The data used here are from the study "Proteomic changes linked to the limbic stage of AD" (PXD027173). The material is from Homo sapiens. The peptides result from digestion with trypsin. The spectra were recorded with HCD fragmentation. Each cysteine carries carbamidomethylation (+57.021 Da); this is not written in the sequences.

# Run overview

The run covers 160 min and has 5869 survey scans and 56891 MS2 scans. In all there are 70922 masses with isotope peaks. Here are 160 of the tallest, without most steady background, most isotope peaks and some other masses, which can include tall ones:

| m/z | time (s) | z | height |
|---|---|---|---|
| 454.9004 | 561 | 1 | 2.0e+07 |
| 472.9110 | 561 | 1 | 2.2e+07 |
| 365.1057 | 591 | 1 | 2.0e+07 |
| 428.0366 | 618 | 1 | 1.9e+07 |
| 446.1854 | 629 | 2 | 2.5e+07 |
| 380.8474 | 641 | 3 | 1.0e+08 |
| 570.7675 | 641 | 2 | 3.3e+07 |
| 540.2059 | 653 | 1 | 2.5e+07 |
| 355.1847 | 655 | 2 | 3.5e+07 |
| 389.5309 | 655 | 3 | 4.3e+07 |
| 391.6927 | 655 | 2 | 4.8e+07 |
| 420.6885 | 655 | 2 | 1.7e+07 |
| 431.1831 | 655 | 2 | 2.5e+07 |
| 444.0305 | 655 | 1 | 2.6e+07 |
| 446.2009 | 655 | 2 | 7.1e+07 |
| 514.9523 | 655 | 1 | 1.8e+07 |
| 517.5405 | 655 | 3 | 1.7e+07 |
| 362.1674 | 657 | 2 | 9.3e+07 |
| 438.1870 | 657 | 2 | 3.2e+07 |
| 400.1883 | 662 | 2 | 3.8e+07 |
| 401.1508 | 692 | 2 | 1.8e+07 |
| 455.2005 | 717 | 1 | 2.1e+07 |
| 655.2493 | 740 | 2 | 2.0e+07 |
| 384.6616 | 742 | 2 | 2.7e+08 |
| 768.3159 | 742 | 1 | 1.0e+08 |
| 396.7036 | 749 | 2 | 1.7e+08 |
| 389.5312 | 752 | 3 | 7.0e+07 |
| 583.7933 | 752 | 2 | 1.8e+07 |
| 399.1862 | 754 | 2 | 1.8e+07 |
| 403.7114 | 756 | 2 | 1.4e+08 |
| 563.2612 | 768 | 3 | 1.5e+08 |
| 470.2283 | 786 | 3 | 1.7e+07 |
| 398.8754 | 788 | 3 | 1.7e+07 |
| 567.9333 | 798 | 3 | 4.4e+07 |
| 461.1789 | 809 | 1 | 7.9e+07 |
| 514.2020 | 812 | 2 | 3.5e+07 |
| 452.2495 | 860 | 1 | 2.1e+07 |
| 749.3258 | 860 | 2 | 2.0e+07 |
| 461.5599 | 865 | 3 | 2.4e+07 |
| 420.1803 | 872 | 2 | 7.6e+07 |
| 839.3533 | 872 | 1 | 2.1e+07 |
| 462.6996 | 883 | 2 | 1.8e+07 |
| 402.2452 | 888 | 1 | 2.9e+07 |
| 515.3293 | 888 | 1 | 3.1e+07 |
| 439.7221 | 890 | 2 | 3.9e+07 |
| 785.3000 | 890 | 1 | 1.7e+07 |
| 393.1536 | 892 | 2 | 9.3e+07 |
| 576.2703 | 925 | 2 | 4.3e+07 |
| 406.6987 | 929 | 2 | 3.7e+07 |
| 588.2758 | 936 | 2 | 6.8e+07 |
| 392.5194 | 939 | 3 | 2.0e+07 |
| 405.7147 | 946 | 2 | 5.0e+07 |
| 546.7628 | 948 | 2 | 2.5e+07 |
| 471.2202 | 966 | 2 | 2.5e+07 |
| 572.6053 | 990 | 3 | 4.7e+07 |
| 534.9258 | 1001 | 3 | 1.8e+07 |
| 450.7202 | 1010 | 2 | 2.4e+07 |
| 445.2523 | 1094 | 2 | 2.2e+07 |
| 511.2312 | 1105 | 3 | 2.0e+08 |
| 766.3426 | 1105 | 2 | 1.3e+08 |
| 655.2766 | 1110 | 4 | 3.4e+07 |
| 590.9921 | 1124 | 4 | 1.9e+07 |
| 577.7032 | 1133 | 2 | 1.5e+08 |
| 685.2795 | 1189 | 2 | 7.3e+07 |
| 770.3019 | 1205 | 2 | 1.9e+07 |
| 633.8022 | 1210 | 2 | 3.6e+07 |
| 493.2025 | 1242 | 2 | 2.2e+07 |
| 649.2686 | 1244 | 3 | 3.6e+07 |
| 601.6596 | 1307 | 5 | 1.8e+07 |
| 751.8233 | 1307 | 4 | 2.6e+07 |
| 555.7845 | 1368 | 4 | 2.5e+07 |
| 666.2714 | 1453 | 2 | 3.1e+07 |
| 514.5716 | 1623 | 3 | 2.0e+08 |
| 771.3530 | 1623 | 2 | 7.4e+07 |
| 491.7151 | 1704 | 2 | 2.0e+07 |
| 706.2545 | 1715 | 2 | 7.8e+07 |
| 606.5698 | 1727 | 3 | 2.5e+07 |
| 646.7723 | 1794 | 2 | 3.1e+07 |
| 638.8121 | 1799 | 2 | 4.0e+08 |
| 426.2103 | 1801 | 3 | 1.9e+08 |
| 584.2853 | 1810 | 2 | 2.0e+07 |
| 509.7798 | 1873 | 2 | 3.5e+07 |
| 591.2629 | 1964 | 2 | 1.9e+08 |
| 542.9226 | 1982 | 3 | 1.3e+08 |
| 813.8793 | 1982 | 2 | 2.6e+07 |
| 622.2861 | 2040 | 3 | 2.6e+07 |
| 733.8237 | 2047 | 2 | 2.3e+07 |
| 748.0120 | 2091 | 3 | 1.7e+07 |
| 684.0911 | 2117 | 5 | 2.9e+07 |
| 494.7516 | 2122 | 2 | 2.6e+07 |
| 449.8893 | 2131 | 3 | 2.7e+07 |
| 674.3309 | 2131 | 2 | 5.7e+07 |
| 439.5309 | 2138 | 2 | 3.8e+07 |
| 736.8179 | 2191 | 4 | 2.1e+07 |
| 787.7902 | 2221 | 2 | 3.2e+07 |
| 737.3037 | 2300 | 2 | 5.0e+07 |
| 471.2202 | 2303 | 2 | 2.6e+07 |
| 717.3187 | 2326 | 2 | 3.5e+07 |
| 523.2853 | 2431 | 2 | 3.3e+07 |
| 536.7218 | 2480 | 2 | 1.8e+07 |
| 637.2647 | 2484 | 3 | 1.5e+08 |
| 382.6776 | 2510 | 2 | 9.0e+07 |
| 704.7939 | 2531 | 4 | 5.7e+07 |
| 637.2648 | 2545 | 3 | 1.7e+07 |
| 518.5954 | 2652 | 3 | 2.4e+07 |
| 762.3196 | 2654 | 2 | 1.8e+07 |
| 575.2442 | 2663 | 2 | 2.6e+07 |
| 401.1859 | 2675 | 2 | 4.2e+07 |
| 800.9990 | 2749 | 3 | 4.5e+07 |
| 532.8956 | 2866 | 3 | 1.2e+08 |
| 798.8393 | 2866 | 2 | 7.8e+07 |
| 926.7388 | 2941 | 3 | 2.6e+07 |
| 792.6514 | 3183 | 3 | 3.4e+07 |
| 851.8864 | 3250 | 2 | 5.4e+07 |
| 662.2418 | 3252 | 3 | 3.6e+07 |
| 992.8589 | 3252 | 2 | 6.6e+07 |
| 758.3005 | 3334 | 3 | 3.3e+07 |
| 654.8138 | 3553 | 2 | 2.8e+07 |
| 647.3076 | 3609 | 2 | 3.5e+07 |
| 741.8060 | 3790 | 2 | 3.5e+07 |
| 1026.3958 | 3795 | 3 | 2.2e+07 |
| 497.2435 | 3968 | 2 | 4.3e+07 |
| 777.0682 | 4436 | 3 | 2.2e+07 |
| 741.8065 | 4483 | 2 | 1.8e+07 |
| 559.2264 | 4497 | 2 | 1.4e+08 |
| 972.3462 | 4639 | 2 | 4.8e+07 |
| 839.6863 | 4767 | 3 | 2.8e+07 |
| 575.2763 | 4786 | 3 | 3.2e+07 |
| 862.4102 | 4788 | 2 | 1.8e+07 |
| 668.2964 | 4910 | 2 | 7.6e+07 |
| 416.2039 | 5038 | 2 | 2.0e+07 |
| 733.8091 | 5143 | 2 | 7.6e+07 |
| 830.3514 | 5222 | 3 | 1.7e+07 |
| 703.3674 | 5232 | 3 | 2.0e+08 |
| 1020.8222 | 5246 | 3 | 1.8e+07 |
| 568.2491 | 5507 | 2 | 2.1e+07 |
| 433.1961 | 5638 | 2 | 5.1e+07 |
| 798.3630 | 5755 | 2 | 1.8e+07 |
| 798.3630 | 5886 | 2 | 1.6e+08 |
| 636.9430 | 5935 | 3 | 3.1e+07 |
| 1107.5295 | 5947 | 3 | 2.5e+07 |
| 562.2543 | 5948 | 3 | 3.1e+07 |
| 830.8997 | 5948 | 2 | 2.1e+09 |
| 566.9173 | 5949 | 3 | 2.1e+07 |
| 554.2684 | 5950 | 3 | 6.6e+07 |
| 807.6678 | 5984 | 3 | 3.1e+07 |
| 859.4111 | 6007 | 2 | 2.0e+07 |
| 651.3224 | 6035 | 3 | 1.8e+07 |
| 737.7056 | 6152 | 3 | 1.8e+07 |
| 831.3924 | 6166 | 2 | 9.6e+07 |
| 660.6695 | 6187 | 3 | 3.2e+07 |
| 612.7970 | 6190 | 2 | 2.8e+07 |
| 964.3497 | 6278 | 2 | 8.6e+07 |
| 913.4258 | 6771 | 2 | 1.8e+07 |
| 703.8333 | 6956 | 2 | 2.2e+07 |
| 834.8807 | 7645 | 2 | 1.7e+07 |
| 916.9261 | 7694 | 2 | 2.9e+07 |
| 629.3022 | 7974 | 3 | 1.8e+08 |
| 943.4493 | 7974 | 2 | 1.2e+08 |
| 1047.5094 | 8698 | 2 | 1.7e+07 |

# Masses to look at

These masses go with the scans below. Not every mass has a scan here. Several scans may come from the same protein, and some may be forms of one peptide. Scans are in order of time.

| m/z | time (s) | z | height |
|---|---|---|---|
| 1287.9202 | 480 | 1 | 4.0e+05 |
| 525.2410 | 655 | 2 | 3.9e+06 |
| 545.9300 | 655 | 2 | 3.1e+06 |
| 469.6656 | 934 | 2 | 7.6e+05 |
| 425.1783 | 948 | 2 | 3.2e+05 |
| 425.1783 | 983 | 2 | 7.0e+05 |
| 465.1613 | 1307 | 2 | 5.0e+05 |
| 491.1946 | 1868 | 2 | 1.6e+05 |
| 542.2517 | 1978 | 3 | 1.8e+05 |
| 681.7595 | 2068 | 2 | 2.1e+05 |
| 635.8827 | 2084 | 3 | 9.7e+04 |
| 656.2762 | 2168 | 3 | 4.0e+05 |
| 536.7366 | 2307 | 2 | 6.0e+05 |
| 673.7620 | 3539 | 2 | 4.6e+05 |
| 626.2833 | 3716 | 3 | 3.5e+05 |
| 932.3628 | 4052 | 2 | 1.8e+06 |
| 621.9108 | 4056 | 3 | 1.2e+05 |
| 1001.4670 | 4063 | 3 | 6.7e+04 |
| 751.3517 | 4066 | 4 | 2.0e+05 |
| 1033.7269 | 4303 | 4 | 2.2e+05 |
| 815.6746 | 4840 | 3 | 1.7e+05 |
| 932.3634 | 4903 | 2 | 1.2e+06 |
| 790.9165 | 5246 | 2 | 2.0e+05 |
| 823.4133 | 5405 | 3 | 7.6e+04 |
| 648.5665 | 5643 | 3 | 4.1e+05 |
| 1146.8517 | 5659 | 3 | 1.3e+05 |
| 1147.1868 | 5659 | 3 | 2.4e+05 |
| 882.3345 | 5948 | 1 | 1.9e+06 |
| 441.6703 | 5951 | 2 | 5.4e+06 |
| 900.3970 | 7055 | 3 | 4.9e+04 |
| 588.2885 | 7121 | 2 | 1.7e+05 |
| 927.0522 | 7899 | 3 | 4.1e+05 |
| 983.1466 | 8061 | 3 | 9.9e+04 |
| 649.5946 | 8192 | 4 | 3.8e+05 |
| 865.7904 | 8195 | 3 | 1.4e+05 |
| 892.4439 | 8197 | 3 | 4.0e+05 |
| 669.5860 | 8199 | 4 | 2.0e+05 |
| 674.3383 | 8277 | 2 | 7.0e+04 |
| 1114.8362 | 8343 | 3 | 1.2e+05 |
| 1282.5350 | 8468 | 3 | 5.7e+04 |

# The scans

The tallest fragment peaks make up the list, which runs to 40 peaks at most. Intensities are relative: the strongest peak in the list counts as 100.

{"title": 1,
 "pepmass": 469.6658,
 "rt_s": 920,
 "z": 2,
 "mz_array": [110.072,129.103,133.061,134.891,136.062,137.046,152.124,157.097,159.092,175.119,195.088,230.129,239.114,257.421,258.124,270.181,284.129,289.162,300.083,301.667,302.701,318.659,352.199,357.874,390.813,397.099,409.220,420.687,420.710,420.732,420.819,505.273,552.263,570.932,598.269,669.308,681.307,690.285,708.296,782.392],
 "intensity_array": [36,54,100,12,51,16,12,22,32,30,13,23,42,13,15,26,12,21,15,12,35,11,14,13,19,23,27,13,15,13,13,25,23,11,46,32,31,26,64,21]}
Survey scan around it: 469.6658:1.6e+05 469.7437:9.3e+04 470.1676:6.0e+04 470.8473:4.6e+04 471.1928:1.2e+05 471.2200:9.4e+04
Peak identities: 110.072 -> imm. H; 133.061 -> y1; 239.114 -> b2; 352.199 -> b3; 409.220 -> b4; 708.296 -> b7-98
Best hit: HTLGDS[Phospho]DN
Probability: 0.98
From: Ferritin heavy chain (FTH1, P02794)

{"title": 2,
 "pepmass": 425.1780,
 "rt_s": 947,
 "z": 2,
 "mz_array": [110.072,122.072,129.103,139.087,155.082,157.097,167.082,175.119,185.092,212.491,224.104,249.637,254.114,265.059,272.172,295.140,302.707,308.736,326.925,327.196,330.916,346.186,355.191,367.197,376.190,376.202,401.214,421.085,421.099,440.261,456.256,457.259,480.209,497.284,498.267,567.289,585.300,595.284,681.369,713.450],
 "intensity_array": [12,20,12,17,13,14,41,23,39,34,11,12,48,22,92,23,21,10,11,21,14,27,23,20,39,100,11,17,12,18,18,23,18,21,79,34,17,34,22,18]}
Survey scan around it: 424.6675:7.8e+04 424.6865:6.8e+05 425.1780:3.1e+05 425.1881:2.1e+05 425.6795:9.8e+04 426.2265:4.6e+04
Peak identities: 157.097 -> int(PS-28); 167.082 -> b2-98; 175.119 -> y1; 185.092 -> int(PS); 249.637 -> y4^2; 254.114 -> b3-98; 265.059 -> b2; 272.172 -> y2; 376.190 -> parent-98^2; 401.214 -> y3; 480.209 -> b5-98; 498.267 -> y4; 567.289 -> y5-18; 585.300 -> y5
Best hit: S[Phospho]PSPEPR
Probability: 0.90
Alternative assignments: SPS[Phospho]PEPR, probability 0.10
Localization is not certain.
From: Tight junction protein 2 (TJP2, Q9UDY2)

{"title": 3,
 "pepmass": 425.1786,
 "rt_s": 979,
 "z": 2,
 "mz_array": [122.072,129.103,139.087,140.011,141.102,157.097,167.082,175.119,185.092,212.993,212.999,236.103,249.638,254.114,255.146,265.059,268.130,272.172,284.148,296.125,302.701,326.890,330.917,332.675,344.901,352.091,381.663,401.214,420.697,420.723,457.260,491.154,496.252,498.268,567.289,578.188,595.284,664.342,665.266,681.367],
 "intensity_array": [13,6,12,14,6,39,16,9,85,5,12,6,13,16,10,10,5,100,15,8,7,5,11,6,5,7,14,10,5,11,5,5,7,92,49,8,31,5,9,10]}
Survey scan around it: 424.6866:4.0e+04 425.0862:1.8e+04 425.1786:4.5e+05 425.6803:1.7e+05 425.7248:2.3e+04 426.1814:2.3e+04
The same precursor as scan 2. A modification may sit on another residue here, which would move the fragments between the two sites. Shared peaks include scan 2's y1, y2, y3, y4 and y4^2.
Peak identities: 157.097 -> a2; 167.082 -> b2-18; 175.119 -> y1; 185.092 -> b2; 249.638 -> y4^2; 254.114 -> b3-98; 255.146 -> y2-17; 265.059 -> int(PS[Phospho]); 272.172 -> y2; 284.148 -> y5-98^2; 332.675 -> y6-98^2; 352.091 -> b3; 381.663 -> y6^2; 401.214 -> y3; 491.154 -> int(PS[Phospho]PE); 498.268 -> y4; 567.289 -> y5-98; 578.188 -> b5; 664.342 -> y6-98; 665.266 -> y5
Best hit: SPS[Phospho]PEPR
Probability: 0.99
From: Tight junction protein 2 (TJP2, Q9UDY2)

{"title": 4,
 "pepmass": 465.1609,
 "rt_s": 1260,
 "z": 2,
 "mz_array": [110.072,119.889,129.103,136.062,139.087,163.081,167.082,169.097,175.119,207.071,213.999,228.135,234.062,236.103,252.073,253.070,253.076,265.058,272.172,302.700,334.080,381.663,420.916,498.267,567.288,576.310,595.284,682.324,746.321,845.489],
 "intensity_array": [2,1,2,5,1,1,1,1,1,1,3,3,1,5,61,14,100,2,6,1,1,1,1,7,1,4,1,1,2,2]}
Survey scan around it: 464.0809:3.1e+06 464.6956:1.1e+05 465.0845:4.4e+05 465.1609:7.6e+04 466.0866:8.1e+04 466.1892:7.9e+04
Against scan 3, this peptide measures about 79.96 Da heavier. Shared peaks include that scan's y1, y2, y4 and y6^2. Moved by the same mass: that scan's b2 to 265.058.
Peak identities: 167.082 -> b2-98; 175.119 -> y1; 265.058 -> b2; 272.172 -> y2; 334.080 -> b3-98; 381.663 -> y6^2; 498.267 -> y4; 567.288 -> y5-98
Best hit: S[Phospho]PS[Phospho]PEPR
Probability: 0.90
From: Tight junction protein 2 (TJP2, Q9UDY2)

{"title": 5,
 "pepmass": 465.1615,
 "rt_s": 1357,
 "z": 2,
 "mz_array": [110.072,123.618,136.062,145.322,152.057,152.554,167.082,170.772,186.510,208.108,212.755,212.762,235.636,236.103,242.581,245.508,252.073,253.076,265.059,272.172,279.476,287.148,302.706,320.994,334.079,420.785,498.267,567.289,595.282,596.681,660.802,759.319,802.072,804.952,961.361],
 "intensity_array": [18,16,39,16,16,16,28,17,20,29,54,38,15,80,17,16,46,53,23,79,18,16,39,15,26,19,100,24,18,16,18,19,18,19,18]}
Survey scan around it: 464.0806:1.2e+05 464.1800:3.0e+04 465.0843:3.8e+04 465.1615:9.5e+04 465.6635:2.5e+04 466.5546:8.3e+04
The same precursor as scan 4, but 2 min later. Shared peaks include scan 4's b2, y2 and y4.
Peak identities: 167.082 -> b2-98; 265.059 -> b2; 272.172 -> y2; 334.079 -> b3-98; 498.267 -> y4; 567.289 -> y5-98
Best hit: S[Phospho]PS[Phospho]PEPR
Probability: 0.98
From: Tight junction protein 2 (TJP2, Q9UDY2)

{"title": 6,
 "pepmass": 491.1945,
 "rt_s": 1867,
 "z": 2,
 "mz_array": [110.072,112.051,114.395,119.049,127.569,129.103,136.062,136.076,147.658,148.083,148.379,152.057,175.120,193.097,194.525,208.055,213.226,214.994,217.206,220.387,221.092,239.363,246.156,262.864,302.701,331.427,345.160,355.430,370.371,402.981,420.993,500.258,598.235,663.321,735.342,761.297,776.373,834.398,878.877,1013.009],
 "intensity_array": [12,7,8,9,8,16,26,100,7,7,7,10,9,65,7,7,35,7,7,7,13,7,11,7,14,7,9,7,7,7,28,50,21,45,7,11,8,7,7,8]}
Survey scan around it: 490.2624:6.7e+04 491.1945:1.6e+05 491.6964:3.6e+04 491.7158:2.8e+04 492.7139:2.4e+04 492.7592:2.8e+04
Peak identities: 136.076 -> imm. Y; 175.120 -> y1; 193.097 -> a2; 221.092 -> b2; 246.156 -> y2; 500.258 -> y5-98; 598.235 -> y5; 663.321 -> y6-98; 761.297 -> y6
Best hit: GYYGQS[Phospho]AR
Probability: 0.99
From: Tight junction protein 2 (TJP2, Q9UDY2)

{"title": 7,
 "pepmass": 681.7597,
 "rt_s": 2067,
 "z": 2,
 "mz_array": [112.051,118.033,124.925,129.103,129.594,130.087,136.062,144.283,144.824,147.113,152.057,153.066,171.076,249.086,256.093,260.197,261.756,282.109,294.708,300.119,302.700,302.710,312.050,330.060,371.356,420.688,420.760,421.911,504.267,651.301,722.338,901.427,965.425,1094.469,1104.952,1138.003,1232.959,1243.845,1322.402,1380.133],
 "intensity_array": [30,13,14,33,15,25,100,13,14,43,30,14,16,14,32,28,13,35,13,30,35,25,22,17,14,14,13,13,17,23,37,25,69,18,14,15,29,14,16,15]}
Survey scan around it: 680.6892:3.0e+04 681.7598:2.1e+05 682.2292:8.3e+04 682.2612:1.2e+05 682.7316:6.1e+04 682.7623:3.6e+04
Peak identities: 129.103 -> y1-18; 130.087 -> y1-17; 147.113 -> y1; 171.076 -> b2-98; 260.197 -> y2; 300.119 -> b3-98; 504.267 -> y4; 651.301 -> y5; 722.338 -> y6; 901.427 -> y8-64; 965.425 -> y8; 1094.469 -> y9
Best hit: S[Phospho]TEDQAM[Oxidation]EDIK
Probability: 0.85
Alternative assignments: ST[Phospho]EDQAM[Oxidation]EDIK, probability 0.15
Localization is not certain.
From: Alpha-S1-casein (CSN1S1, P02662, Bos taurus), a common contaminant

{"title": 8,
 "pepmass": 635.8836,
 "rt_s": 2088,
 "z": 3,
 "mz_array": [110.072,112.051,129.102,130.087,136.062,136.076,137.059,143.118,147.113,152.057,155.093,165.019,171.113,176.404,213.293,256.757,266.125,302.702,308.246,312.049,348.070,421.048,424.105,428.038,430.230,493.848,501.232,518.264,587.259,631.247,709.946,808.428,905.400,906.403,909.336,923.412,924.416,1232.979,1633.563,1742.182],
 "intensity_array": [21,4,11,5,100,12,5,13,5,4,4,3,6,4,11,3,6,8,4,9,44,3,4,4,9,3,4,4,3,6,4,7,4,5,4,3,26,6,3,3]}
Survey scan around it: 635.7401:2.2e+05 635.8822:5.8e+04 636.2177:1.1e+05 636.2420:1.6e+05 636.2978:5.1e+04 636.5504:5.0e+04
Peak identities: 110.072 -> imm. H; 129.102 -> y1-18; 130.087 -> y1-17; 136.076 -> imm. Y; 147.113 -> y1; 266.125 -> b2; 631.247 -> b5; 909.336 -> b7
Best hit: HQYSDYDY[Phospho]HSS[Phospho]SEK
Probability: 0.20
Alternative assignments: HQYSDYDYHS[Phospho]S[Phospho]SEK, probability 0.20; HQYSDYDY[Phospho]HS[Phospho]SSEK, probability 0.20; HQYSDYDYHSS[Phospho]S[Phospho]EK, probability 0.10; other, probability 0.30
Localization is not certain.
From: Tight junction protein 2 (TJP2, Q9UDY2), if the peptide is right

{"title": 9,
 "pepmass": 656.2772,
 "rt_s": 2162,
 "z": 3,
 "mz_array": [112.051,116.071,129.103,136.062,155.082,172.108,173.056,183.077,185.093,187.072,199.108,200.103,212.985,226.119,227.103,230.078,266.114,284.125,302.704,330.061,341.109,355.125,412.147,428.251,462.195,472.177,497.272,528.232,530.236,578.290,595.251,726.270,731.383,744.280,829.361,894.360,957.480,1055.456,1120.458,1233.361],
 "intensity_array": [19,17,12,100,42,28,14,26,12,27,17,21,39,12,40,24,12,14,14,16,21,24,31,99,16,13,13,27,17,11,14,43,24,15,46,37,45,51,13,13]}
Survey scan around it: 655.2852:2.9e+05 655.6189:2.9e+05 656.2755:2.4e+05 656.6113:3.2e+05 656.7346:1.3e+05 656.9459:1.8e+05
Peak identities: 129.103 -> y1-18; 155.082 -> int(GP); 172.108 -> a2; 173.056 -> int(GD); 183.077 -> b2-17; 185.093 -> int(PS); 187.072 -> int(GE); 199.108 -> int(PE-28); 200.103 -> b2; 226.119 -> int(GPA); 227.103 -> int(PE); 230.078 -> int(GDG); 266.114 -> int(EGP-18); 284.125 -> int(EGP); 355.125 -> b4-17; 412.147 -> b5-17; 428.251 -> y4; 497.272 -> y5-98; 528.232 -> y9^2; 595.251 -> y5; 726.270 -> b8-18; 731.383 -> y7-98; 744.280 -> b8; 829.361 -> y7; 894.360 -> b10-18; 957.480 -> y9-98; 1055.456 -> y9; 1120.458 -> b12-18
Best hit: QAGDGEEGPAPEPHS[Phospho]PPSK
Probability: 0.90
From: Proline-rich transmembrane protein 2 (PRRT2, Q7Z6L0)

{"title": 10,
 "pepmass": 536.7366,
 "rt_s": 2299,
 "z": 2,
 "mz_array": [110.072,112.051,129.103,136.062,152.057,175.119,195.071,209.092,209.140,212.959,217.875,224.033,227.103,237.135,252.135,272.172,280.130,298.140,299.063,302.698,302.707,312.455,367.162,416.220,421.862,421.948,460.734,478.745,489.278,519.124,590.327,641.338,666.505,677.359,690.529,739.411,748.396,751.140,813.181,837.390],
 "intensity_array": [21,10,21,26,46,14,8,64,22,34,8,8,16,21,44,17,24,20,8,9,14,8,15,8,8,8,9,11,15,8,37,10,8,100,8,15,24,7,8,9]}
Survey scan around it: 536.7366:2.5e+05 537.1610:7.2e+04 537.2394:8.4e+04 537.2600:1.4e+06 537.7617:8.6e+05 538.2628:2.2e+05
Peak identities: 175.119 -> y1; 227.103 -> b2-98; 298.140 -> b3-98; 416.220 -> y8-98^2; 489.278 -> y4; 590.327 -> y5; 677.359 -> y6; 748.396 -> y7
Best hit: [Acetyl]-TT[Phospho]ASTSQVR
Probability: 0.70
Alternative assignments: [Acetyl]-T[Phospho]TASTSQVR, probability 0.25
Localization is not certain.
From: Ferritin heavy chain (FTH1, P02794)

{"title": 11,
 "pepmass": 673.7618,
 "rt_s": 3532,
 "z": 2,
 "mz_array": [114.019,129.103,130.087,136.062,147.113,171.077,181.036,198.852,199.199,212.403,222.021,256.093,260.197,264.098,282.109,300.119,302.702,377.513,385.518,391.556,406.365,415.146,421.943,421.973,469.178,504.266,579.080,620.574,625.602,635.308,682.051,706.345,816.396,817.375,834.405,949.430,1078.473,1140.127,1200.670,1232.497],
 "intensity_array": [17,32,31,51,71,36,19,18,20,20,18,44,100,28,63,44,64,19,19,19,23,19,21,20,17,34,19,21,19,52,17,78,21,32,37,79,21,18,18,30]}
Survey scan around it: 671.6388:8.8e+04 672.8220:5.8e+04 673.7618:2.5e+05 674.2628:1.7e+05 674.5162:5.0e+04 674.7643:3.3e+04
Compared with scan 7, the neutral mass is about 16.00 Da lighter. Recurring here: scan 7's y1, y2 and y4. Moved by the same mass: scan 7's y5 to 635.308, y6 to 706.345, y8 to 949.430, y9 to 1078.473.
Peak identities: 129.103 -> y1-18; 130.087 -> y1-17; 147.113 -> y1; 171.077 -> b2-98; 260.197 -> y2; 300.119 -> b3-98; 415.146 -> b4-98; 504.266 -> y4; 635.308 -> y5; 706.345 -> y6; 816.396 -> y7-18; 817.375 -> y7-17; 834.405 -> y7; 949.430 -> y8; 1078.473 -> y9
Best hit: S[Phospho]TEDQAMEDIK
Probability: 0.60
Alternative assignments: ST[Phospho]EDQAMEDIK, probability 0.35
Localization is not certain.
From: Alpha-S1-casein (CSN1S1, P02662, Bos taurus), a common contaminant

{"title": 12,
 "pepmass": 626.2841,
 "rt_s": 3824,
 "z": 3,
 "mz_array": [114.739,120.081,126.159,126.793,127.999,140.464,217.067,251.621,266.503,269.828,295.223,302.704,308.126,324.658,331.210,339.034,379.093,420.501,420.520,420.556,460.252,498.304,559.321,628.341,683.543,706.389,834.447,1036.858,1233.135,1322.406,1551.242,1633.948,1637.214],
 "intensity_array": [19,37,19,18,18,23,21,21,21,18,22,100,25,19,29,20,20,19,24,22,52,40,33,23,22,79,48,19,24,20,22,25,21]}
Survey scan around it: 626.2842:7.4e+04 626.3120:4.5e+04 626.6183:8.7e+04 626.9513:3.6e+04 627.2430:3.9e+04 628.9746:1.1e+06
Peak identities: 120.081 -> imm. F; 331.210 -> y3; 460.252 -> y4; 559.321 -> y5; 706.389 -> y6; 834.447 -> y7
Best hit: RTSM[Oxidation]GGT[Phospho]QQQFVEGVR
Probability: 0.35
Alternative assignments: RTS[Phospho]M[Oxidation]GGTQQQFVEGVR, probability 0.35; RT[Phospho]SM[Oxidation]GGTQQQFVEGVR, probability 0.15
Localization is not certain.
From: Catenin beta-1 (CTNNB1, P35222)

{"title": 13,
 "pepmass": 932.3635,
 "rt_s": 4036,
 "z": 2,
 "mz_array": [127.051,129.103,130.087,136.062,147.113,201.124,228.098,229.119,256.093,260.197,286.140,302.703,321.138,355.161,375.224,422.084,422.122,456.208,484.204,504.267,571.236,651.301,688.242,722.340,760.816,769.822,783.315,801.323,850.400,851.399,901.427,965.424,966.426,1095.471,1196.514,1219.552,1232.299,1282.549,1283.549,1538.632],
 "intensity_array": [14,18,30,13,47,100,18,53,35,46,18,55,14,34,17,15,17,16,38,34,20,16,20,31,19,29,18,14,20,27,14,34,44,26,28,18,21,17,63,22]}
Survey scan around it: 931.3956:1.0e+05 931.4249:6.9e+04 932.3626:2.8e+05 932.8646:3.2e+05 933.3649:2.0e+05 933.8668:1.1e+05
Against scan 7, this peptide measures about 501.21 Da heavier. Recurring here: scan 7's y1, y2, y4, y5, y6 and y8.
Peak identities: 129.103 -> y1-18; 130.087 -> y1-17; 147.113 -> y1; 201.124 -> a2; 229.119 -> b2; 260.197 -> y2; 286.140 -> b3; 355.161 -> b4-98; 375.224 -> y3; 484.204 -> b5-98; 504.267 -> y4; 571.236 -> b6-98; 651.301 -> y5; 722.340 -> y6; 801.323 -> b8-98; 850.400 -> y7; 901.427 -> y8-64; 965.424 -> y8; 1282.549 -> y11
Best hit: DIGS[Phospho]ESTEDQAM[Oxidation]EDIK
Probability: 0.95
From: Alpha-S1-casein (CSN1S1, P02662, Bos taurus), a common contaminant

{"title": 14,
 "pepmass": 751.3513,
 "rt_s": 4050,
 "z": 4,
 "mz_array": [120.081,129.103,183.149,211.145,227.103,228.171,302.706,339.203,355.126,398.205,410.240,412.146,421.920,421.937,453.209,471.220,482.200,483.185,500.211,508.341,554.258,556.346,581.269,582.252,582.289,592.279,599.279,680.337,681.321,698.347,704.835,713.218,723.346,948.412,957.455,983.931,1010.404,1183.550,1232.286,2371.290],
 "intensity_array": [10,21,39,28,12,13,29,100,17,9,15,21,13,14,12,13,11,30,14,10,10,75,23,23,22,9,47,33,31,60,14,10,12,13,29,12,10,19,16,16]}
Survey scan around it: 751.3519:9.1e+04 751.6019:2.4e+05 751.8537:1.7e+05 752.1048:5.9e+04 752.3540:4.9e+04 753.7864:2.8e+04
Peak identities: 129.103 -> y1-18; 183.149 -> int(PL-28); 211.145 -> int(PL); 227.103 -> int(PE); 339.203 -> int(PLQ); 355.126 -> b3-17; 410.240 -> int(PLQA); 412.146 -> b4-17; 482.200 -> b5-18; 483.185 -> b5-17; 500.211 -> b5; 556.346 -> y5; 581.269 -> b6-18; 582.252 -> b6-17; 582.289 -> int(PLQAGD); 592.279 -> y10^2; 599.279 -> b6; 680.337 -> b7-18; 681.321 -> b7-17; 698.347 -> b7; 704.835 -> y13^2; 723.346 -> y6; 948.412 -> y18^2; 957.455 -> y8; 983.931 -> y19^2; 1183.550 -> y10
Best hit: QENGAVVPLQAGDGEEGPAPEPHS[Phospho]PPSKK
Probability: 0.90
From: Proline-rich transmembrane protein 2 (PRRT2, Q7Z6L0)

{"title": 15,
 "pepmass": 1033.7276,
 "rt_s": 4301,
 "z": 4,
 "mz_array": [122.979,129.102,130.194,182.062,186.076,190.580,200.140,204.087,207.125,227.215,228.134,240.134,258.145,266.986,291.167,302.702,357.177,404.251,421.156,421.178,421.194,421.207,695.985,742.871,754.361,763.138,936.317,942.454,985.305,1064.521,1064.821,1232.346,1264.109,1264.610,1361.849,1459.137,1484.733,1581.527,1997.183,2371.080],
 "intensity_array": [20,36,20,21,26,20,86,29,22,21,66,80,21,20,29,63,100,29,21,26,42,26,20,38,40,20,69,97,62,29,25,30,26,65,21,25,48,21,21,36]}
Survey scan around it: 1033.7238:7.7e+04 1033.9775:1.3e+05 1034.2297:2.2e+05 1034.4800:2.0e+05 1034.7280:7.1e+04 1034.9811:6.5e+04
Peak identities: 129.102 -> y1-18; 200.140 -> a2; 228.134 -> b2; 258.145 -> y5-17^2; 291.167 -> y3; 357.177 -> b3; 404.251 -> y4; 742.871 -> y14^2; 754.361 -> b15-98^2; 942.454 -> b9; 1064.521 -> y10; 1264.109 -> y23^2; 1264.610 -> y23^2 iso1; 1484.733 -> y14
Best hit: NIEKPSGTDPAGRDS[Phospho]PIQSCQDLTPVSHSQSETQLGSK
Probability: 0.60
Alternative assignments: other, probability 0.40
From: Netrin receptor DCC (DCC, P43146), if the peptide is right

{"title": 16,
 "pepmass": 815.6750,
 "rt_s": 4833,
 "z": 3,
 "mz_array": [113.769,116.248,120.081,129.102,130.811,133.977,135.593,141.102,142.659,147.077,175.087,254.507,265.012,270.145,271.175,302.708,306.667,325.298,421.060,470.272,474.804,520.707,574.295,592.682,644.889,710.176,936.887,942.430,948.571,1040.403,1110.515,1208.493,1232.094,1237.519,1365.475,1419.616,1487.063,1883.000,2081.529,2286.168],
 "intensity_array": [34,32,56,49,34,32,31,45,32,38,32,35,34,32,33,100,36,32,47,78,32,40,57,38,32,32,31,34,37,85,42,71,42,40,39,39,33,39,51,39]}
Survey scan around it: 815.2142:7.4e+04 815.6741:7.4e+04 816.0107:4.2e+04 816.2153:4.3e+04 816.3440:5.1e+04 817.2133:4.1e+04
Peak identities: 120.081 -> imm. F; 270.145 -> int(TPA); 520.707 -> y9^2; 574.295 -> y5; 942.430 -> y9-98; 1040.403 -> y9; 1110.515 -> y11-98; 1208.493 -> y11; 1237.519 -> b12
Best hit: ETSSPGTDDVFTPAPSDS[Phospho]PSSQR
Probability: 0.50
Alternative assignments: ETSSPGTDDVFTPAPS[Phospho]DSPSSQR, probability 0.10; other, probability 0.40
Localization is not certain.
From: Sodium/hydrogen exchanger 1 (SLC9A1, P19634), if the peptide is right

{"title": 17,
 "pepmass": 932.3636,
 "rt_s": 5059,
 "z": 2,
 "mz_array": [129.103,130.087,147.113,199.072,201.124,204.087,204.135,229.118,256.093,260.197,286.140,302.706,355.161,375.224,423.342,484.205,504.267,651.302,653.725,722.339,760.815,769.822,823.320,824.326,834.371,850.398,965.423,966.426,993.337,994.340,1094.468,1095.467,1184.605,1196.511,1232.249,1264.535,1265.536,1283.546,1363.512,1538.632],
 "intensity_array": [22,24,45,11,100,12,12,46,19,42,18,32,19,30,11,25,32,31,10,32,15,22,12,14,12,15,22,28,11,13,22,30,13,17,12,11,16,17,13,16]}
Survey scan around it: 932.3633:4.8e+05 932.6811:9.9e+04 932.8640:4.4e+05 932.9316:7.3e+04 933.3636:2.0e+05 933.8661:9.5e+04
The same precursor as scan 13, but 17 min later. A modification may sit on another residue here, which would move the fragments between the two sites. Recurring here: scan 13's y1, y2, y3, y4, y5, y6, y7 and y8.
Peak identities: 129.103 -> y1-18; 130.087 -> y1-17; 147.113 -> y1; 201.124 -> a2; 229.118 -> b2; 260.197 -> y2; 286.140 -> b3; 355.161 -> b4-18; 375.224 -> y3; 484.205 -> b5-18; 504.267 -> y4; 651.302 -> y5; 722.339 -> y6; 850.398 -> y7; 965.423 -> y8; 1094.468 -> y9; 1264.535 -> y11-98; 1265.536 -> y11-98 iso1
Best hit: DIGSES[Phospho]TEDQAM[Oxidation]EDIK
Probability: 0.50
Alternative assignments: DIGS[Phospho]ESTEDQAM[Oxidation]EDIK, probability 0.35; DIGSEST[Phospho]EDQAM[Oxidation]EDIK, probability 0.10
Localization is not certain.
From: Alpha-S1-casein (CSN1S1, P02662, Bos taurus), a common contaminant

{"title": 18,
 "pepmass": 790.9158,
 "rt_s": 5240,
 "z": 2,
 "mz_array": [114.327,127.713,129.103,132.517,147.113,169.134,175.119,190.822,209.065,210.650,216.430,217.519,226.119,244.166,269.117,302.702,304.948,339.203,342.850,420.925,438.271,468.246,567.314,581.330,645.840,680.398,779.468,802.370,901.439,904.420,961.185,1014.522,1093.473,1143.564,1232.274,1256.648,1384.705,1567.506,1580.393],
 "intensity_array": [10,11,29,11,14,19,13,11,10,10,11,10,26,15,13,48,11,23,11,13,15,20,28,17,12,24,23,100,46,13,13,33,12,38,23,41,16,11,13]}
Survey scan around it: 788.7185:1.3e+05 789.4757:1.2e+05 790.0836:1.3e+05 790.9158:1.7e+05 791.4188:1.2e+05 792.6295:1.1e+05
Peak identities: 169.134 -> a2; 175.119 -> y1; 226.119 -> int(PQ); 339.203 -> int(PQL); 438.271 -> b4; 468.246 -> int(PQLE); 567.314 -> b5; 581.330 -> int(PQLEI); 680.398 -> b6; 779.468 -> b7; 802.370 -> y7; 901.439 -> y8; 1014.522 -> y9; 1143.564 -> y10; 1256.648 -> y11; 1384.705 -> y12
Best hit: VPQLEIVPNSAEER
Probability: 0.99
From: Alpha-S1-casein (CSN1S1, P02662, Bos taurus), a common contaminant

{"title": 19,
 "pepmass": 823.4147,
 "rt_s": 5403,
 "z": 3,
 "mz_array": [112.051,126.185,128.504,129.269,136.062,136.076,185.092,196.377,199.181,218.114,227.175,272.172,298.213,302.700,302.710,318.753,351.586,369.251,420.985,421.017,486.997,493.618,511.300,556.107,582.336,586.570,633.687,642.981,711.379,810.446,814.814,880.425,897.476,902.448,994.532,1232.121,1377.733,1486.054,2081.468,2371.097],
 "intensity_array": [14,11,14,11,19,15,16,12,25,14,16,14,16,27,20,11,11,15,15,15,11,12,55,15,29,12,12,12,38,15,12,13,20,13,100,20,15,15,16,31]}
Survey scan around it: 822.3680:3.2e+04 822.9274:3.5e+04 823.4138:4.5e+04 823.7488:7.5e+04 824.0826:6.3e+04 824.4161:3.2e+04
Peak identities: 185.092 -> int(PS); 199.181 -> a2; 227.175 -> b2; 272.172 -> y2; 298.213 -> b3; 369.251 -> b4; 511.300 -> y5; 582.336 -> y6; 711.379 -> y7; 810.446 -> y8; 897.476 -> y9; 994.532 -> y10
Best hit: ILAAQGQLS[Phospho]AQGGAQPSVEAPAAPR
Probability: 0.90
From: Mitochondrial glutamate carrier 1 (SLC25A22, Q9H936)

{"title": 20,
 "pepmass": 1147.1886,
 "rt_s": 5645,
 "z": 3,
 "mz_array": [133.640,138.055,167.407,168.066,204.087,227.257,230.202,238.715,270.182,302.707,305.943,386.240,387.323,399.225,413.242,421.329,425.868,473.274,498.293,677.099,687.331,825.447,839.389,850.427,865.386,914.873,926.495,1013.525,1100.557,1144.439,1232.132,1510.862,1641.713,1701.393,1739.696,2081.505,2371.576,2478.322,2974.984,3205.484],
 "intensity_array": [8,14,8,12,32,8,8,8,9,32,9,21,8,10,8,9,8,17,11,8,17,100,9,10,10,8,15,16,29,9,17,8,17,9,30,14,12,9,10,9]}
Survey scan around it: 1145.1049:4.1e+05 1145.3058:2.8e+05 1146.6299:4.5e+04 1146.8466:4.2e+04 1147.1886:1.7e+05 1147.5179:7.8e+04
Peak identities: 270.182 -> b3; 386.240 -> y4; 399.225 -> int(GIVE); 473.274 -> y5; 498.293 -> b5; 825.447 -> y9; 850.427 -> y19^2; 926.495 -> y10; 1013.525 -> y11; 1100.557 -> y12; 1739.696 -> b18
Best hit: VGIVEPS[Phospho]SATSGDSDDAAPSGSGTLSSTPPSASPAAK at M+1
Probability: 0.20
Alternative assignments: VGIVEPSSATS[Phospho]GDSDDAAPSGSGTLSSTPPSASPAAK at M+1, probability 0.20; VGIVEPSS[Phospho]ATSGDSDDAAPSGSGTLSSTPPSASPAAK at M+1, probability 0.20; VGIVEPSSATSGDS[Phospho]DDAAPSGSGTLSSTPPSASPAAK at M+1, probability 0.20; other, probability 0.20
Localization is not certain.
From: Phosphofurin acidic cluster sorting protein 2 (PACS2, Q86VP3), if the peptide is right

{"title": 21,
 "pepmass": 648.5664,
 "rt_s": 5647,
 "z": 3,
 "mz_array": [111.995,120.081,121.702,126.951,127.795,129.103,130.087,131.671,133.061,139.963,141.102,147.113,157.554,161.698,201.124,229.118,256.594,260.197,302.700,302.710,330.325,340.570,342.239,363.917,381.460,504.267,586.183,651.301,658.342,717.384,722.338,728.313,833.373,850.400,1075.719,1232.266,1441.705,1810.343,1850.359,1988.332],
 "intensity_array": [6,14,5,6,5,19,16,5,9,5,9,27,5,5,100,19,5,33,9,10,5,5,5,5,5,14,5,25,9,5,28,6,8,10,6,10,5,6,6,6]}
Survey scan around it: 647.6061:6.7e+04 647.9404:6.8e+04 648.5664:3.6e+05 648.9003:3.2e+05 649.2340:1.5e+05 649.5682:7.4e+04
Peak identities: 129.103 -> y1-18; 130.087 -> y1-17; 147.113 -> y1; 201.124 -> a2; 229.118 -> b2; 260.197 -> y2; 504.267 -> y4; 651.301 -> y5; 658.342 -> y6-64; 722.338 -> y6; 833.373 -> y7-17; 850.400 -> y7
Best hit: DIGS[Phospho]ES[Phospho]TEDQAM[Oxidation]EDIK
Probability: 0.40
Alternative assignments: DIGSES[Phospho]T[Phospho]EDQAM[Oxidation]EDIK, probability 0.25; DIGS[Phospho]EST[Phospho]EDQAM[Oxidation]EDIK, probability 0.25
Localization is not certain.
From: Alpha-S1-casein (CSN1S1, P02662, Bos taurus), a common contaminant

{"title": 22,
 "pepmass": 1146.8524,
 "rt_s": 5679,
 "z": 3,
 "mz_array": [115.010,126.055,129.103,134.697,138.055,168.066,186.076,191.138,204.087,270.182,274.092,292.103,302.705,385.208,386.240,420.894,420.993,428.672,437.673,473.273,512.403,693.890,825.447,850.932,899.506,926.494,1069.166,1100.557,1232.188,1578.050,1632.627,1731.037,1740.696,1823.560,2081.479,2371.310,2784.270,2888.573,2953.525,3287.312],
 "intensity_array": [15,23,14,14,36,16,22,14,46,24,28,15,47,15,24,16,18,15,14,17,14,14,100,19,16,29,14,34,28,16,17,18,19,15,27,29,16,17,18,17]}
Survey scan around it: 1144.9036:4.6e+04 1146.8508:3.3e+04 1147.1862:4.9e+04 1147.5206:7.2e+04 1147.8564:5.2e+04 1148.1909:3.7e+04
Peak identities: 129.103 -> a2; 270.182 -> b3; 386.240 -> y4; 473.273 -> y5; 825.447 -> y9; 926.494 -> y10; 1100.557 -> y12
Best hit: VGIVEPSSATSGDSDDAAPSGS[Phospho]GTLSSTPPSASPAAK
Probability: 0.10
Alternative assignments: VGIVEPSSATSGDSDDAAPSGSGT[Phospho]LSSTPPSASPAAK, probability 0.10; VGIVEPSSATSGDSDDAAPS[Phospho]GSGTLSSTPPSASPAAK, probability 0.10; VGIVEPS[Phospho]SATSGDSDDAAPSGSGTLSSTPPSASPAAK, probability 0.05; other, probability 0.65
Localization is not certain.
From: Phosphofurin acidic cluster sorting protein 2 (PACS2, Q86VP3), if the peptide is right

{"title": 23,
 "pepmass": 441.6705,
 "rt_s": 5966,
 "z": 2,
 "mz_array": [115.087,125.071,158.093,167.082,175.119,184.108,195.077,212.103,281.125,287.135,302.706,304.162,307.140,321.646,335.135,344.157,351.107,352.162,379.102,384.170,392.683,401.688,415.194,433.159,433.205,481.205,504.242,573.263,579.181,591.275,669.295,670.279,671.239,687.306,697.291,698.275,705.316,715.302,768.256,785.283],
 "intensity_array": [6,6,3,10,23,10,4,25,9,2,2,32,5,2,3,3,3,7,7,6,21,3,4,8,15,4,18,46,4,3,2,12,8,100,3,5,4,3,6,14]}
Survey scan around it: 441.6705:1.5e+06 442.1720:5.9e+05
Peak identities: 158.093 -> y1-17; 175.119 -> y1; 184.108 -> a2; 195.077 -> b2-17; 212.103 -> b2; 281.125 -> b3-98; 287.135 -> y2-17; 304.162 -> y2; 344.157 -> y6-98^2; 351.107 -> a3; 352.162 -> b4-98; 379.102 -> b3; 392.683 -> parent-98^2; 415.194 -> y3-18; 433.159 -> parent-17^2; 433.205 -> y3; 481.205 -> b5-98; 504.242 -> y4; 573.263 -> y5-98; 579.181 -> b5; 671.239 -> y5; 687.306 -> y6-98; 768.256 -> y6-17; 785.283 -> y6
Best hit: PNS[Phospho]AEER
Probability: 0.99
From: Alpha-S1-casein (CSN1S1, P02662, Bos taurus), a common contaminant

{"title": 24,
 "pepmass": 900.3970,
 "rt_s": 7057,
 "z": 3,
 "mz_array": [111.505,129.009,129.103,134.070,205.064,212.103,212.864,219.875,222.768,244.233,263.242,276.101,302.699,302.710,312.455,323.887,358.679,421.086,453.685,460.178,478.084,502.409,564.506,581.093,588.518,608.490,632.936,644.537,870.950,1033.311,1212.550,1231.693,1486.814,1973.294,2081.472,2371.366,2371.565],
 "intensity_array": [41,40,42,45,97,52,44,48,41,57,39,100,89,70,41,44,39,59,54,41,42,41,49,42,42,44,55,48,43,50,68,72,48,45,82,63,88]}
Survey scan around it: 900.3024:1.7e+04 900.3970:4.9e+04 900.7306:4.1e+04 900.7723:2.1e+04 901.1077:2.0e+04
Peak identities: 205.064 -> b2; 212.103 -> b3-64; 276.101 -> b3; 1212.550 -> y22^2
Best hit: M[Oxidation]GAPESGLAEYLFDKHTLGDSDNES
Probability: 0.50
Alternative assignments: other, probability 0.50
From: Ferritin heavy chain (FTH1, P02794), if the peptide is right

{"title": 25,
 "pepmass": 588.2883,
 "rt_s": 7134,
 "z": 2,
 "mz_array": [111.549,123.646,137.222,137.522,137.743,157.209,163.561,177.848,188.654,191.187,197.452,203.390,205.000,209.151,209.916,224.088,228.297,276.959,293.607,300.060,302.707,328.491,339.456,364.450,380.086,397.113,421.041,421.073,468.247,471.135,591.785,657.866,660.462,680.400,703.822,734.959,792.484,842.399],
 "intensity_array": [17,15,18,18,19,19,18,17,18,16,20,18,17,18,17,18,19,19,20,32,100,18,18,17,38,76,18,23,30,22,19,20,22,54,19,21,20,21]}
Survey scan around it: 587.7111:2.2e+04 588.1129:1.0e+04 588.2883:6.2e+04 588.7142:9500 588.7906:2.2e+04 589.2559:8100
Peak identities: 300.060 -> y2; 380.086 -> y3-17; 397.113 -> y3; 468.247 -> int(PQLE); 680.400 -> b6
Best hit: VPQLEIVPNS[Phospho]
Probability: 0.55
Alternative assignments: other, probability 0.45
From: Alpha-S1-casein (CSN1S1, P02662, Bos taurus), a common contaminant, if the peptide is right

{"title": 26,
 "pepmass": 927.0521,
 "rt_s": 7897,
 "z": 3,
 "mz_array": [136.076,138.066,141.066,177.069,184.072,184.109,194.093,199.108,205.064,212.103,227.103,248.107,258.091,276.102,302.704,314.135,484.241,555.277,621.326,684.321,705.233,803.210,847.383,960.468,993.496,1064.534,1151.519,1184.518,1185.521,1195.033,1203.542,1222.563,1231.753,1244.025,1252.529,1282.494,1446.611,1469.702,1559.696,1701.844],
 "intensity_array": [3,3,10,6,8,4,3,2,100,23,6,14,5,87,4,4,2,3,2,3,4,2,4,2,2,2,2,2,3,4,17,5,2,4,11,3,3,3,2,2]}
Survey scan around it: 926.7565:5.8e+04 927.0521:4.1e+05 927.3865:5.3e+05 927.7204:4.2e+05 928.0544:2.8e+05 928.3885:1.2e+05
Peak identities: 136.076 -> imm. Y; 141.066 -> b2-64; 177.069 -> a2; 199.108 -> int(PE-28); 205.064 -> b2; 212.103 -> b3-64; 227.103 -> int(PE); 248.107 -> a3; 258.091 -> b3-18; 276.102 -> b3; 314.135 -> int(PES); 484.241 -> int(PESGL); 555.277 -> int(PESGLA); 705.233 -> y7-98; 803.210 -> y7; 1184.518 -> y11-98; 1185.521 -> y11-98 iso1; 1203.542 -> y22-98^2; 1244.025 -> y22-17^2; 1252.529 -> y22^2; 1282.494 -> y11; 1446.611 -> y13-98; 1559.696 -> y14-98
Best hit: M[Oxidation]GAPESGLAEYLFDKHTLGDSDNES[Phospho]
Probability: 0.75
Alternative assignments: M[Oxidation]GAPESGLAEYLFDKHTLGDS[Phospho]DNES, probability 0.15
Localization is not certain.
From: Ferritin heavy chain (FTH1, P02794)

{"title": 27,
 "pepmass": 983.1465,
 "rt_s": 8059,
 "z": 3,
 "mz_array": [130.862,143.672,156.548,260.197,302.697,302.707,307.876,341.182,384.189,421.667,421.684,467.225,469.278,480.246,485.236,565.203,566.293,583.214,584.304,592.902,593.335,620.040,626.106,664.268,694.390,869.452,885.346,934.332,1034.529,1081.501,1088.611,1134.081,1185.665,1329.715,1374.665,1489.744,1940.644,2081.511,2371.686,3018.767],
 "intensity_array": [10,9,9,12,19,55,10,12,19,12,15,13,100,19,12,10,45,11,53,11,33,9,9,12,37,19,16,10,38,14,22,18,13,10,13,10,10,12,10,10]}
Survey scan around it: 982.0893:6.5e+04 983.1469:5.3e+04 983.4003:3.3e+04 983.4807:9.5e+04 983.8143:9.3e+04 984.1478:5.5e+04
Peak identities: 384.189 -> b4-98; 469.278 -> y4; 480.246 -> int(PPGLD); 485.236 -> b5-98; 565.203 -> b5-18; 583.214 -> b5; 584.304 -> b6-98; 593.335 -> y12^2; 664.268 -> b6-18; 694.390 -> y7; 1034.529 -> y21^2; 1088.611 -> y11; 1185.665 -> y12; 1329.715 -> y14; 1489.744 -> y15
Best hit: S[Phospho]NSLTVPTPPGLDVCSGPPSPLPGAPPQK
Probability: 0.50
Alternative assignments: SNS[Phospho]LTVPTPPGLDVCSGPPSPLPGAPPQK, probability 0.35; other, probability 0.15
Localization is not certain.
From: a variant or close relative of Inositol 1,4,5-triphosphate receptor associated 1 (IRAG1, Q9Y6F6)

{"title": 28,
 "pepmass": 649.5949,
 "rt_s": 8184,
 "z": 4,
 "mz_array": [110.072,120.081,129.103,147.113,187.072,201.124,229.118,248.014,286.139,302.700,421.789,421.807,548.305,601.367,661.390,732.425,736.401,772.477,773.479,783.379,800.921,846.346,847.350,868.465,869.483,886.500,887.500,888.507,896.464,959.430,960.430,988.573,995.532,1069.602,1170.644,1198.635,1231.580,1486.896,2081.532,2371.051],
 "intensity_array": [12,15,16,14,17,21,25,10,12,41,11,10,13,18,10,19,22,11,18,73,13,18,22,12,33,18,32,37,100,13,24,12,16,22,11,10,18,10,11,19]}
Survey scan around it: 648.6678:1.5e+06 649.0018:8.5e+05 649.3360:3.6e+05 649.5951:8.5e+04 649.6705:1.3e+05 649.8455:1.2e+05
Peak identities: 110.072 -> imm. H; 120.081 -> imm. F; 129.103 -> y1-18; 147.113 -> y1; 187.072 -> int(EG); 201.124 -> int(TV); 229.118 -> int(VE); 286.139 -> int(VEG); 548.305 -> y5; 661.390 -> y6; 732.425 -> y7; 736.401 -> y14^2; 783.379 -> b7; 800.921 -> y15^2; 868.465 -> a8; 869.483 -> y8; 896.464 -> b8; 995.532 -> b9; 1069.602 -> y10; 1170.644 -> y11
Best hit: VIHDNFGIVEGLMTTVHAITATQK
Probability: 0.90
From: Glyceraldehyde-3-phosphate dehydrogenase (GAPDH, P04406)

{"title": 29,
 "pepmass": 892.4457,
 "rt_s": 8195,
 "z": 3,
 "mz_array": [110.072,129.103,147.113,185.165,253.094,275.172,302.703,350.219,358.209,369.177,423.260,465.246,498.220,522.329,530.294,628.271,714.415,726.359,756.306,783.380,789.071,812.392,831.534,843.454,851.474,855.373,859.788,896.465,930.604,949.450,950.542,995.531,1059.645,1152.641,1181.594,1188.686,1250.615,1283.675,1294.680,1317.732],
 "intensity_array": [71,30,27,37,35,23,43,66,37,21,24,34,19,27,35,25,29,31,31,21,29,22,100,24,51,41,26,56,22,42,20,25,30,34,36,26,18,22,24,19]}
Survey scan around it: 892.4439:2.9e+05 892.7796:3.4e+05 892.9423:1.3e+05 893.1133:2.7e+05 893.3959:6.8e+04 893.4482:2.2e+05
Relative to scan 28, this peptide measures about 79.96 Da heavier. The peaks in common include that scan's b7, b8, b9 and y1. Moved by the same mass: scan 28's y5 to 628.271, y7 to 812.392, y8 to 949.450, y11 to 1250.615.
Peak identities: 110.072 -> imm. H; 129.103 -> y1-18; 147.113 -> y1; 185.165 -> a2; 253.094 -> int(HD); 275.172 -> y2; 350.219 -> b3; 358.209 -> y3-98; 465.246 -> b4; 530.294 -> y5-98; 628.271 -> y5; 714.415 -> y7-98; 726.359 -> b6; 783.380 -> b7; 812.392 -> y7; 851.474 -> y8-98; 859.788 -> parent-98^3; 896.465 -> b8; 949.450 -> y8; 950.542 -> y9-98; 995.531 -> b9; 1152.641 -> y11-98; 1181.594 -> b11; 1250.615 -> y11; 1283.675 -> y12-98; 1294.680 -> b12
Best hit: VIHDNFGIVEGLMTTVHAITAT[Phospho]QK
Probability: 0.95
From: Glyceraldehyde-3-phosphate dehydrogenase (GAPDH, P04406)

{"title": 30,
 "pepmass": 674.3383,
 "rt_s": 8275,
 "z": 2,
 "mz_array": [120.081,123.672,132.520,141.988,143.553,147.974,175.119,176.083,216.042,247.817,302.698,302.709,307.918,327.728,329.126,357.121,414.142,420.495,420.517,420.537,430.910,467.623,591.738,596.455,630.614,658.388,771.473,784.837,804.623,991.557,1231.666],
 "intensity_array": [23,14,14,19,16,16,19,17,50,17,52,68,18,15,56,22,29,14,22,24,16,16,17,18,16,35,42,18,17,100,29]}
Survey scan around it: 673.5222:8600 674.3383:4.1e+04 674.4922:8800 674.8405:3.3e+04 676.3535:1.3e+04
Peak identities: 175.119 -> y1; 216.042 -> a1; 329.126 -> a2; 357.121 -> b2; 414.142 -> b3; 658.388 -> y5; 771.473 -> y6; 991.557 -> y8
Best hit: Y[Phospho]LGYLEQLLR
Probability: 0.99
From: Alpha-S1-casein (CSN1S1, P02662, Bos taurus), a common contaminant

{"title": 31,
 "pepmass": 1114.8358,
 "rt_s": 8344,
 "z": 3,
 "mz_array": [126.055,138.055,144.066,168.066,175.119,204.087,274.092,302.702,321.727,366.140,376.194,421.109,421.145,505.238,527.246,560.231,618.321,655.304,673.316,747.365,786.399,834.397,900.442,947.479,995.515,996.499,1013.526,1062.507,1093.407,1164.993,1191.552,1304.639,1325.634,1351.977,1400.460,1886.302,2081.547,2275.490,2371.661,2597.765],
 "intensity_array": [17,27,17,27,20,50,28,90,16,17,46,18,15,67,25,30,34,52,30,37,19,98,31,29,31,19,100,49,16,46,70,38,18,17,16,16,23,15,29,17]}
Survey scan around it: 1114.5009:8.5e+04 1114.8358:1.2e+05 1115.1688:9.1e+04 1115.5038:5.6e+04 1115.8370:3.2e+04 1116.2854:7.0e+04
Peak identities: 175.119 -> y1; 376.194 -> y3; 505.238 -> y4; 527.246 -> int(PSLND); 560.231 -> b5; 618.321 -> y5; 655.304 -> b6-18; 673.316 -> b6; 747.365 -> y6; 786.399 -> b7; 834.397 -> y7; 900.442 -> b8; 947.479 -> y8; 995.515 -> b9-18; 996.499 -> b9-17; 1013.526 -> b9; 1062.507 -> y9; 1164.993 -> y20^2; 1191.552 -> y10; 1304.639 -> y11
Best hit: DSQQTLINIPSLNDS[Phospho]DSEIEDISEIESNR at M+1
Probability: 0.50
Alternative assignments: DSQQTLINIPSLNDSDS[Phospho]EIEDISEIESNR at M+1, probability 0.30; DSQQTLINIPS[Phospho]LNDSDSEIEDISEIESNR at M+1, probability 0.15
Localization is not certain.
From: Tight junction protein 2 (TJP2, Q9UDY2)

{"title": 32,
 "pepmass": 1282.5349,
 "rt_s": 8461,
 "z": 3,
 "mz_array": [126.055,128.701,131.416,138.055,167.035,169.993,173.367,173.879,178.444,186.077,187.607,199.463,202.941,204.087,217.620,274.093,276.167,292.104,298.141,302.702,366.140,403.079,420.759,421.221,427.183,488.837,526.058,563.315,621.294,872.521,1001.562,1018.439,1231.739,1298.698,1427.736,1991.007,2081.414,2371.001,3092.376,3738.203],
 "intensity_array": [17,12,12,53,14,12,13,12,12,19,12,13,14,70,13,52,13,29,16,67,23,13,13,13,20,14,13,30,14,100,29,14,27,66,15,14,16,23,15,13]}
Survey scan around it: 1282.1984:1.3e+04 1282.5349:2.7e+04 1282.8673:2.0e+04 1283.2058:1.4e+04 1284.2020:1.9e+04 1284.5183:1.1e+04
Peak identities: 276.167 -> y2; 298.141 -> int(EPA); 427.183 -> int(EPAE); 563.315 -> y5; 872.521 -> y8; 1001.562 -> y9; 1018.439 -> b9-98; 1298.698 -> y12; 1427.736 -> y13
Best hit: LIS[Phospho]DFEDTDGEGGAYT[Phospho]DNELDEPAEEPLVSSITR at M+1
Probability: 0.25
Alternative assignments: LIS[Phospho]DFEDTDGEGGAY[Phospho]TDNELDEPAEEPLVSSITR at M+1, probability 0.15; LISDFEDT[Phospho]DGEGGAYT[Phospho]DNELDEPAEEPLVSSITR at M+1, probability 0.05; other, probability 0.55
Localization is not certain.
From: Tight junction protein 2 (TJP2, Q9UDY2), if the peptide is right

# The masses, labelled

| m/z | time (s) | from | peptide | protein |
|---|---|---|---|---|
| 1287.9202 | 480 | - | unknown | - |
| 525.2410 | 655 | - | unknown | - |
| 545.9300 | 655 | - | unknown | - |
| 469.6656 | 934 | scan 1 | HTLGDS[Phospho]DN | FTH1 |
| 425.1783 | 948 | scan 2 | S[Phospho]PSPEPR (site uncertain) | TJP2 |
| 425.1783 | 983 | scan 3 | SPS[Phospho]PEPR | TJP2 |
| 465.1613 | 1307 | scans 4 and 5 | S[Phospho]PS[Phospho]PEPR | TJP2 |
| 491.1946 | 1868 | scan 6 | GYYGQS[Phospho]AR | TJP2 |
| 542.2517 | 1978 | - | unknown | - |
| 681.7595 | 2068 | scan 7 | S[Phospho]TEDQAM[Oxidation]EDIK (site uncertain) | CSN1S1 of Bos taurus, a contaminant |
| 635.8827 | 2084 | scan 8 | HQYSDYDY[Phospho]HSS[Phospho]SEK (only a guess) | TJP2, if the peptide is right |
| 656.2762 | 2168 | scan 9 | QAGDGEEGPAPEPHS[Phospho]PPSK | PRRT2 |
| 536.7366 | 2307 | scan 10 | [Acetyl]-TT[Phospho]ASTSQVR (site uncertain) | FTH1 |
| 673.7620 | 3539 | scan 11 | S[Phospho]TEDQAMEDIK (site uncertain) | CSN1S1 of Bos taurus, a contaminant |
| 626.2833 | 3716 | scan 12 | RTSM[Oxidation]GGT[Phospho]QQQFVEGVR (site uncertain) | CTNNB1 |
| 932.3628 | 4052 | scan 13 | DIGS[Phospho]ESTEDQAM[Oxidation]EDIK | CSN1S1 of Bos taurus, a contaminant |
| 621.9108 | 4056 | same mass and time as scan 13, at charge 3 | DIGS[Phospho]ESTEDQAM[Oxidation]EDIK | CSN1S1 of Bos taurus, a contaminant |
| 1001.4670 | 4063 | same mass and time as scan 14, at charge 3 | QENGAVVPLQAGDGEEGPAPEPHS[Phospho]PPSKK | PRRT2 |
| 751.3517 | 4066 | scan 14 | QENGAVVPLQAGDGEEGPAPEPHS[Phospho]PPSKK | PRRT2 |
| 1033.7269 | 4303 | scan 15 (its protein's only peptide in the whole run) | NIEKPSGTDPAGRDS[Phospho]PIQSCQDLTPVSHSQSETQLGSK (uncertain) | DCC, if the peptide is right (rests on one peptide) |
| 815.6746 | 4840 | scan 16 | ETSSPGTDDVFTPAPSDS[Phospho]PSSQR (uncertain) | SLC9A1, if the peptide is right |
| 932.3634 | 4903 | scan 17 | DIGSES[Phospho]TEDQAM[Oxidation]EDIK (site uncertain) | CSN1S1 of Bos taurus, a contaminant |
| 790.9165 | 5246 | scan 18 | VPQLEIVPNSAEER | CSN1S1 of Bos taurus, a contaminant |
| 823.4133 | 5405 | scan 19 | ILAAQGQLS[Phospho]AQGGAQPSVEAPAAPR | SLC25A22 |
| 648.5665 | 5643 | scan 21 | DIGS[Phospho]ES[Phospho]TEDQAM[Oxidation]EDIK (site uncertain) | CSN1S1 of Bos taurus, a contaminant |
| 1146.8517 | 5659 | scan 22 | VGIVEPSSATSGDSDDAAPSGS[Phospho]GTLSSTPPSASPAAK (only a guess) | PACS2, if the peptide is right |
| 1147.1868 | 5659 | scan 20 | VGIVEPS[Phospho]SATSGDSDDAAPSGSGTLSSTPPSASPAAK at M+1 (only a guess) | PACS2, if the peptide is right |
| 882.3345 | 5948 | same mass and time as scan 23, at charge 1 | PNS[Phospho]AEER | CSN1S1 of Bos taurus, a contaminant |
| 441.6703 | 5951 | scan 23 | PNS[Phospho]AEER | CSN1S1 of Bos taurus, a contaminant |
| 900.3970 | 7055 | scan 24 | M[Oxidation]GAPESGLAEYLFDKHTLGDSDNES (uncertain) | FTH1, if the peptide is right |
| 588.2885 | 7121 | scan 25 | VPQLEIVPNS[Phospho] (uncertain) | CSN1S1 of Bos taurus, a contaminant, if the peptide is right |
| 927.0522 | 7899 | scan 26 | M[Oxidation]GAPESGLAEYLFDKHTLGDSDNES[Phospho] (site uncertain) | FTH1 |
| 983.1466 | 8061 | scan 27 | S[Phospho]NSLTVPTPPGLDVCSGPPSPLPGAPPQK (site uncertain) | a variant or close relative of IRAG1 |
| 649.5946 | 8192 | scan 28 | VIHDNFGIVEGLMTTVHAITATQK | GAPDH |
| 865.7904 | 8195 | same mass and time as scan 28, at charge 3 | VIHDNFGIVEGLMTTVHAITATQK | GAPDH |
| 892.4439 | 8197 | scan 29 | VIHDNFGIVEGLMTTVHAITAT[Phospho]QK | GAPDH |
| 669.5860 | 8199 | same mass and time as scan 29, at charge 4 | VIHDNFGIVEGLMTTVHAITAT[Phospho]QK | GAPDH |
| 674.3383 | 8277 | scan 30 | Y[Phospho]LGYLEQLLR | CSN1S1 of Bos taurus, a contaminant |
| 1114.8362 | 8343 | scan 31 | DSQQTLINIPSLNDS[Phospho]DSEIEDISEIESNR at M+1 (site uncertain) | TJP2 |
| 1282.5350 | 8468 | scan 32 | LIS[Phospho]DFEDTDGEGGAYT[Phospho]DNELDEPAEEPLVSSITR at M+1 (only a guess) | TJP2, if the peptide is right |

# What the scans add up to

- Scans 1, 10 and 26: 3 peptides of Ferritin heavy chain (FTH1, P02794). These scans cover residues 2-10 and 159-183 of its 183 residues. Scan 24 may belong here too.
- Scans 2, 3, 4, 5, 6 and 31: 3 peptides of Tight junction protein 2 (TJP2, Q9UDY2). These scans cover residues 294-300, 384-412 and 1177-1184 of its 1190 residues. Scans 8 and 32 may belong here too.
- Scans 7, 11, 13, 17, 18, 21, 23 and 30: 5 peptides of Alpha-S1-casein (CSN1S1, P02662, Bos taurus), a common contaminant. These scans cover residues 58-73, 106-115 and 121-134 of its 214 residues. Scan 25 may belong here too.
- Scans 9 and 14: 2 peptides of Proline-rich transmembrane protein 2 (PRRT2, Q7Z6L0). These scans cover residues 179-207 of its 340 residues.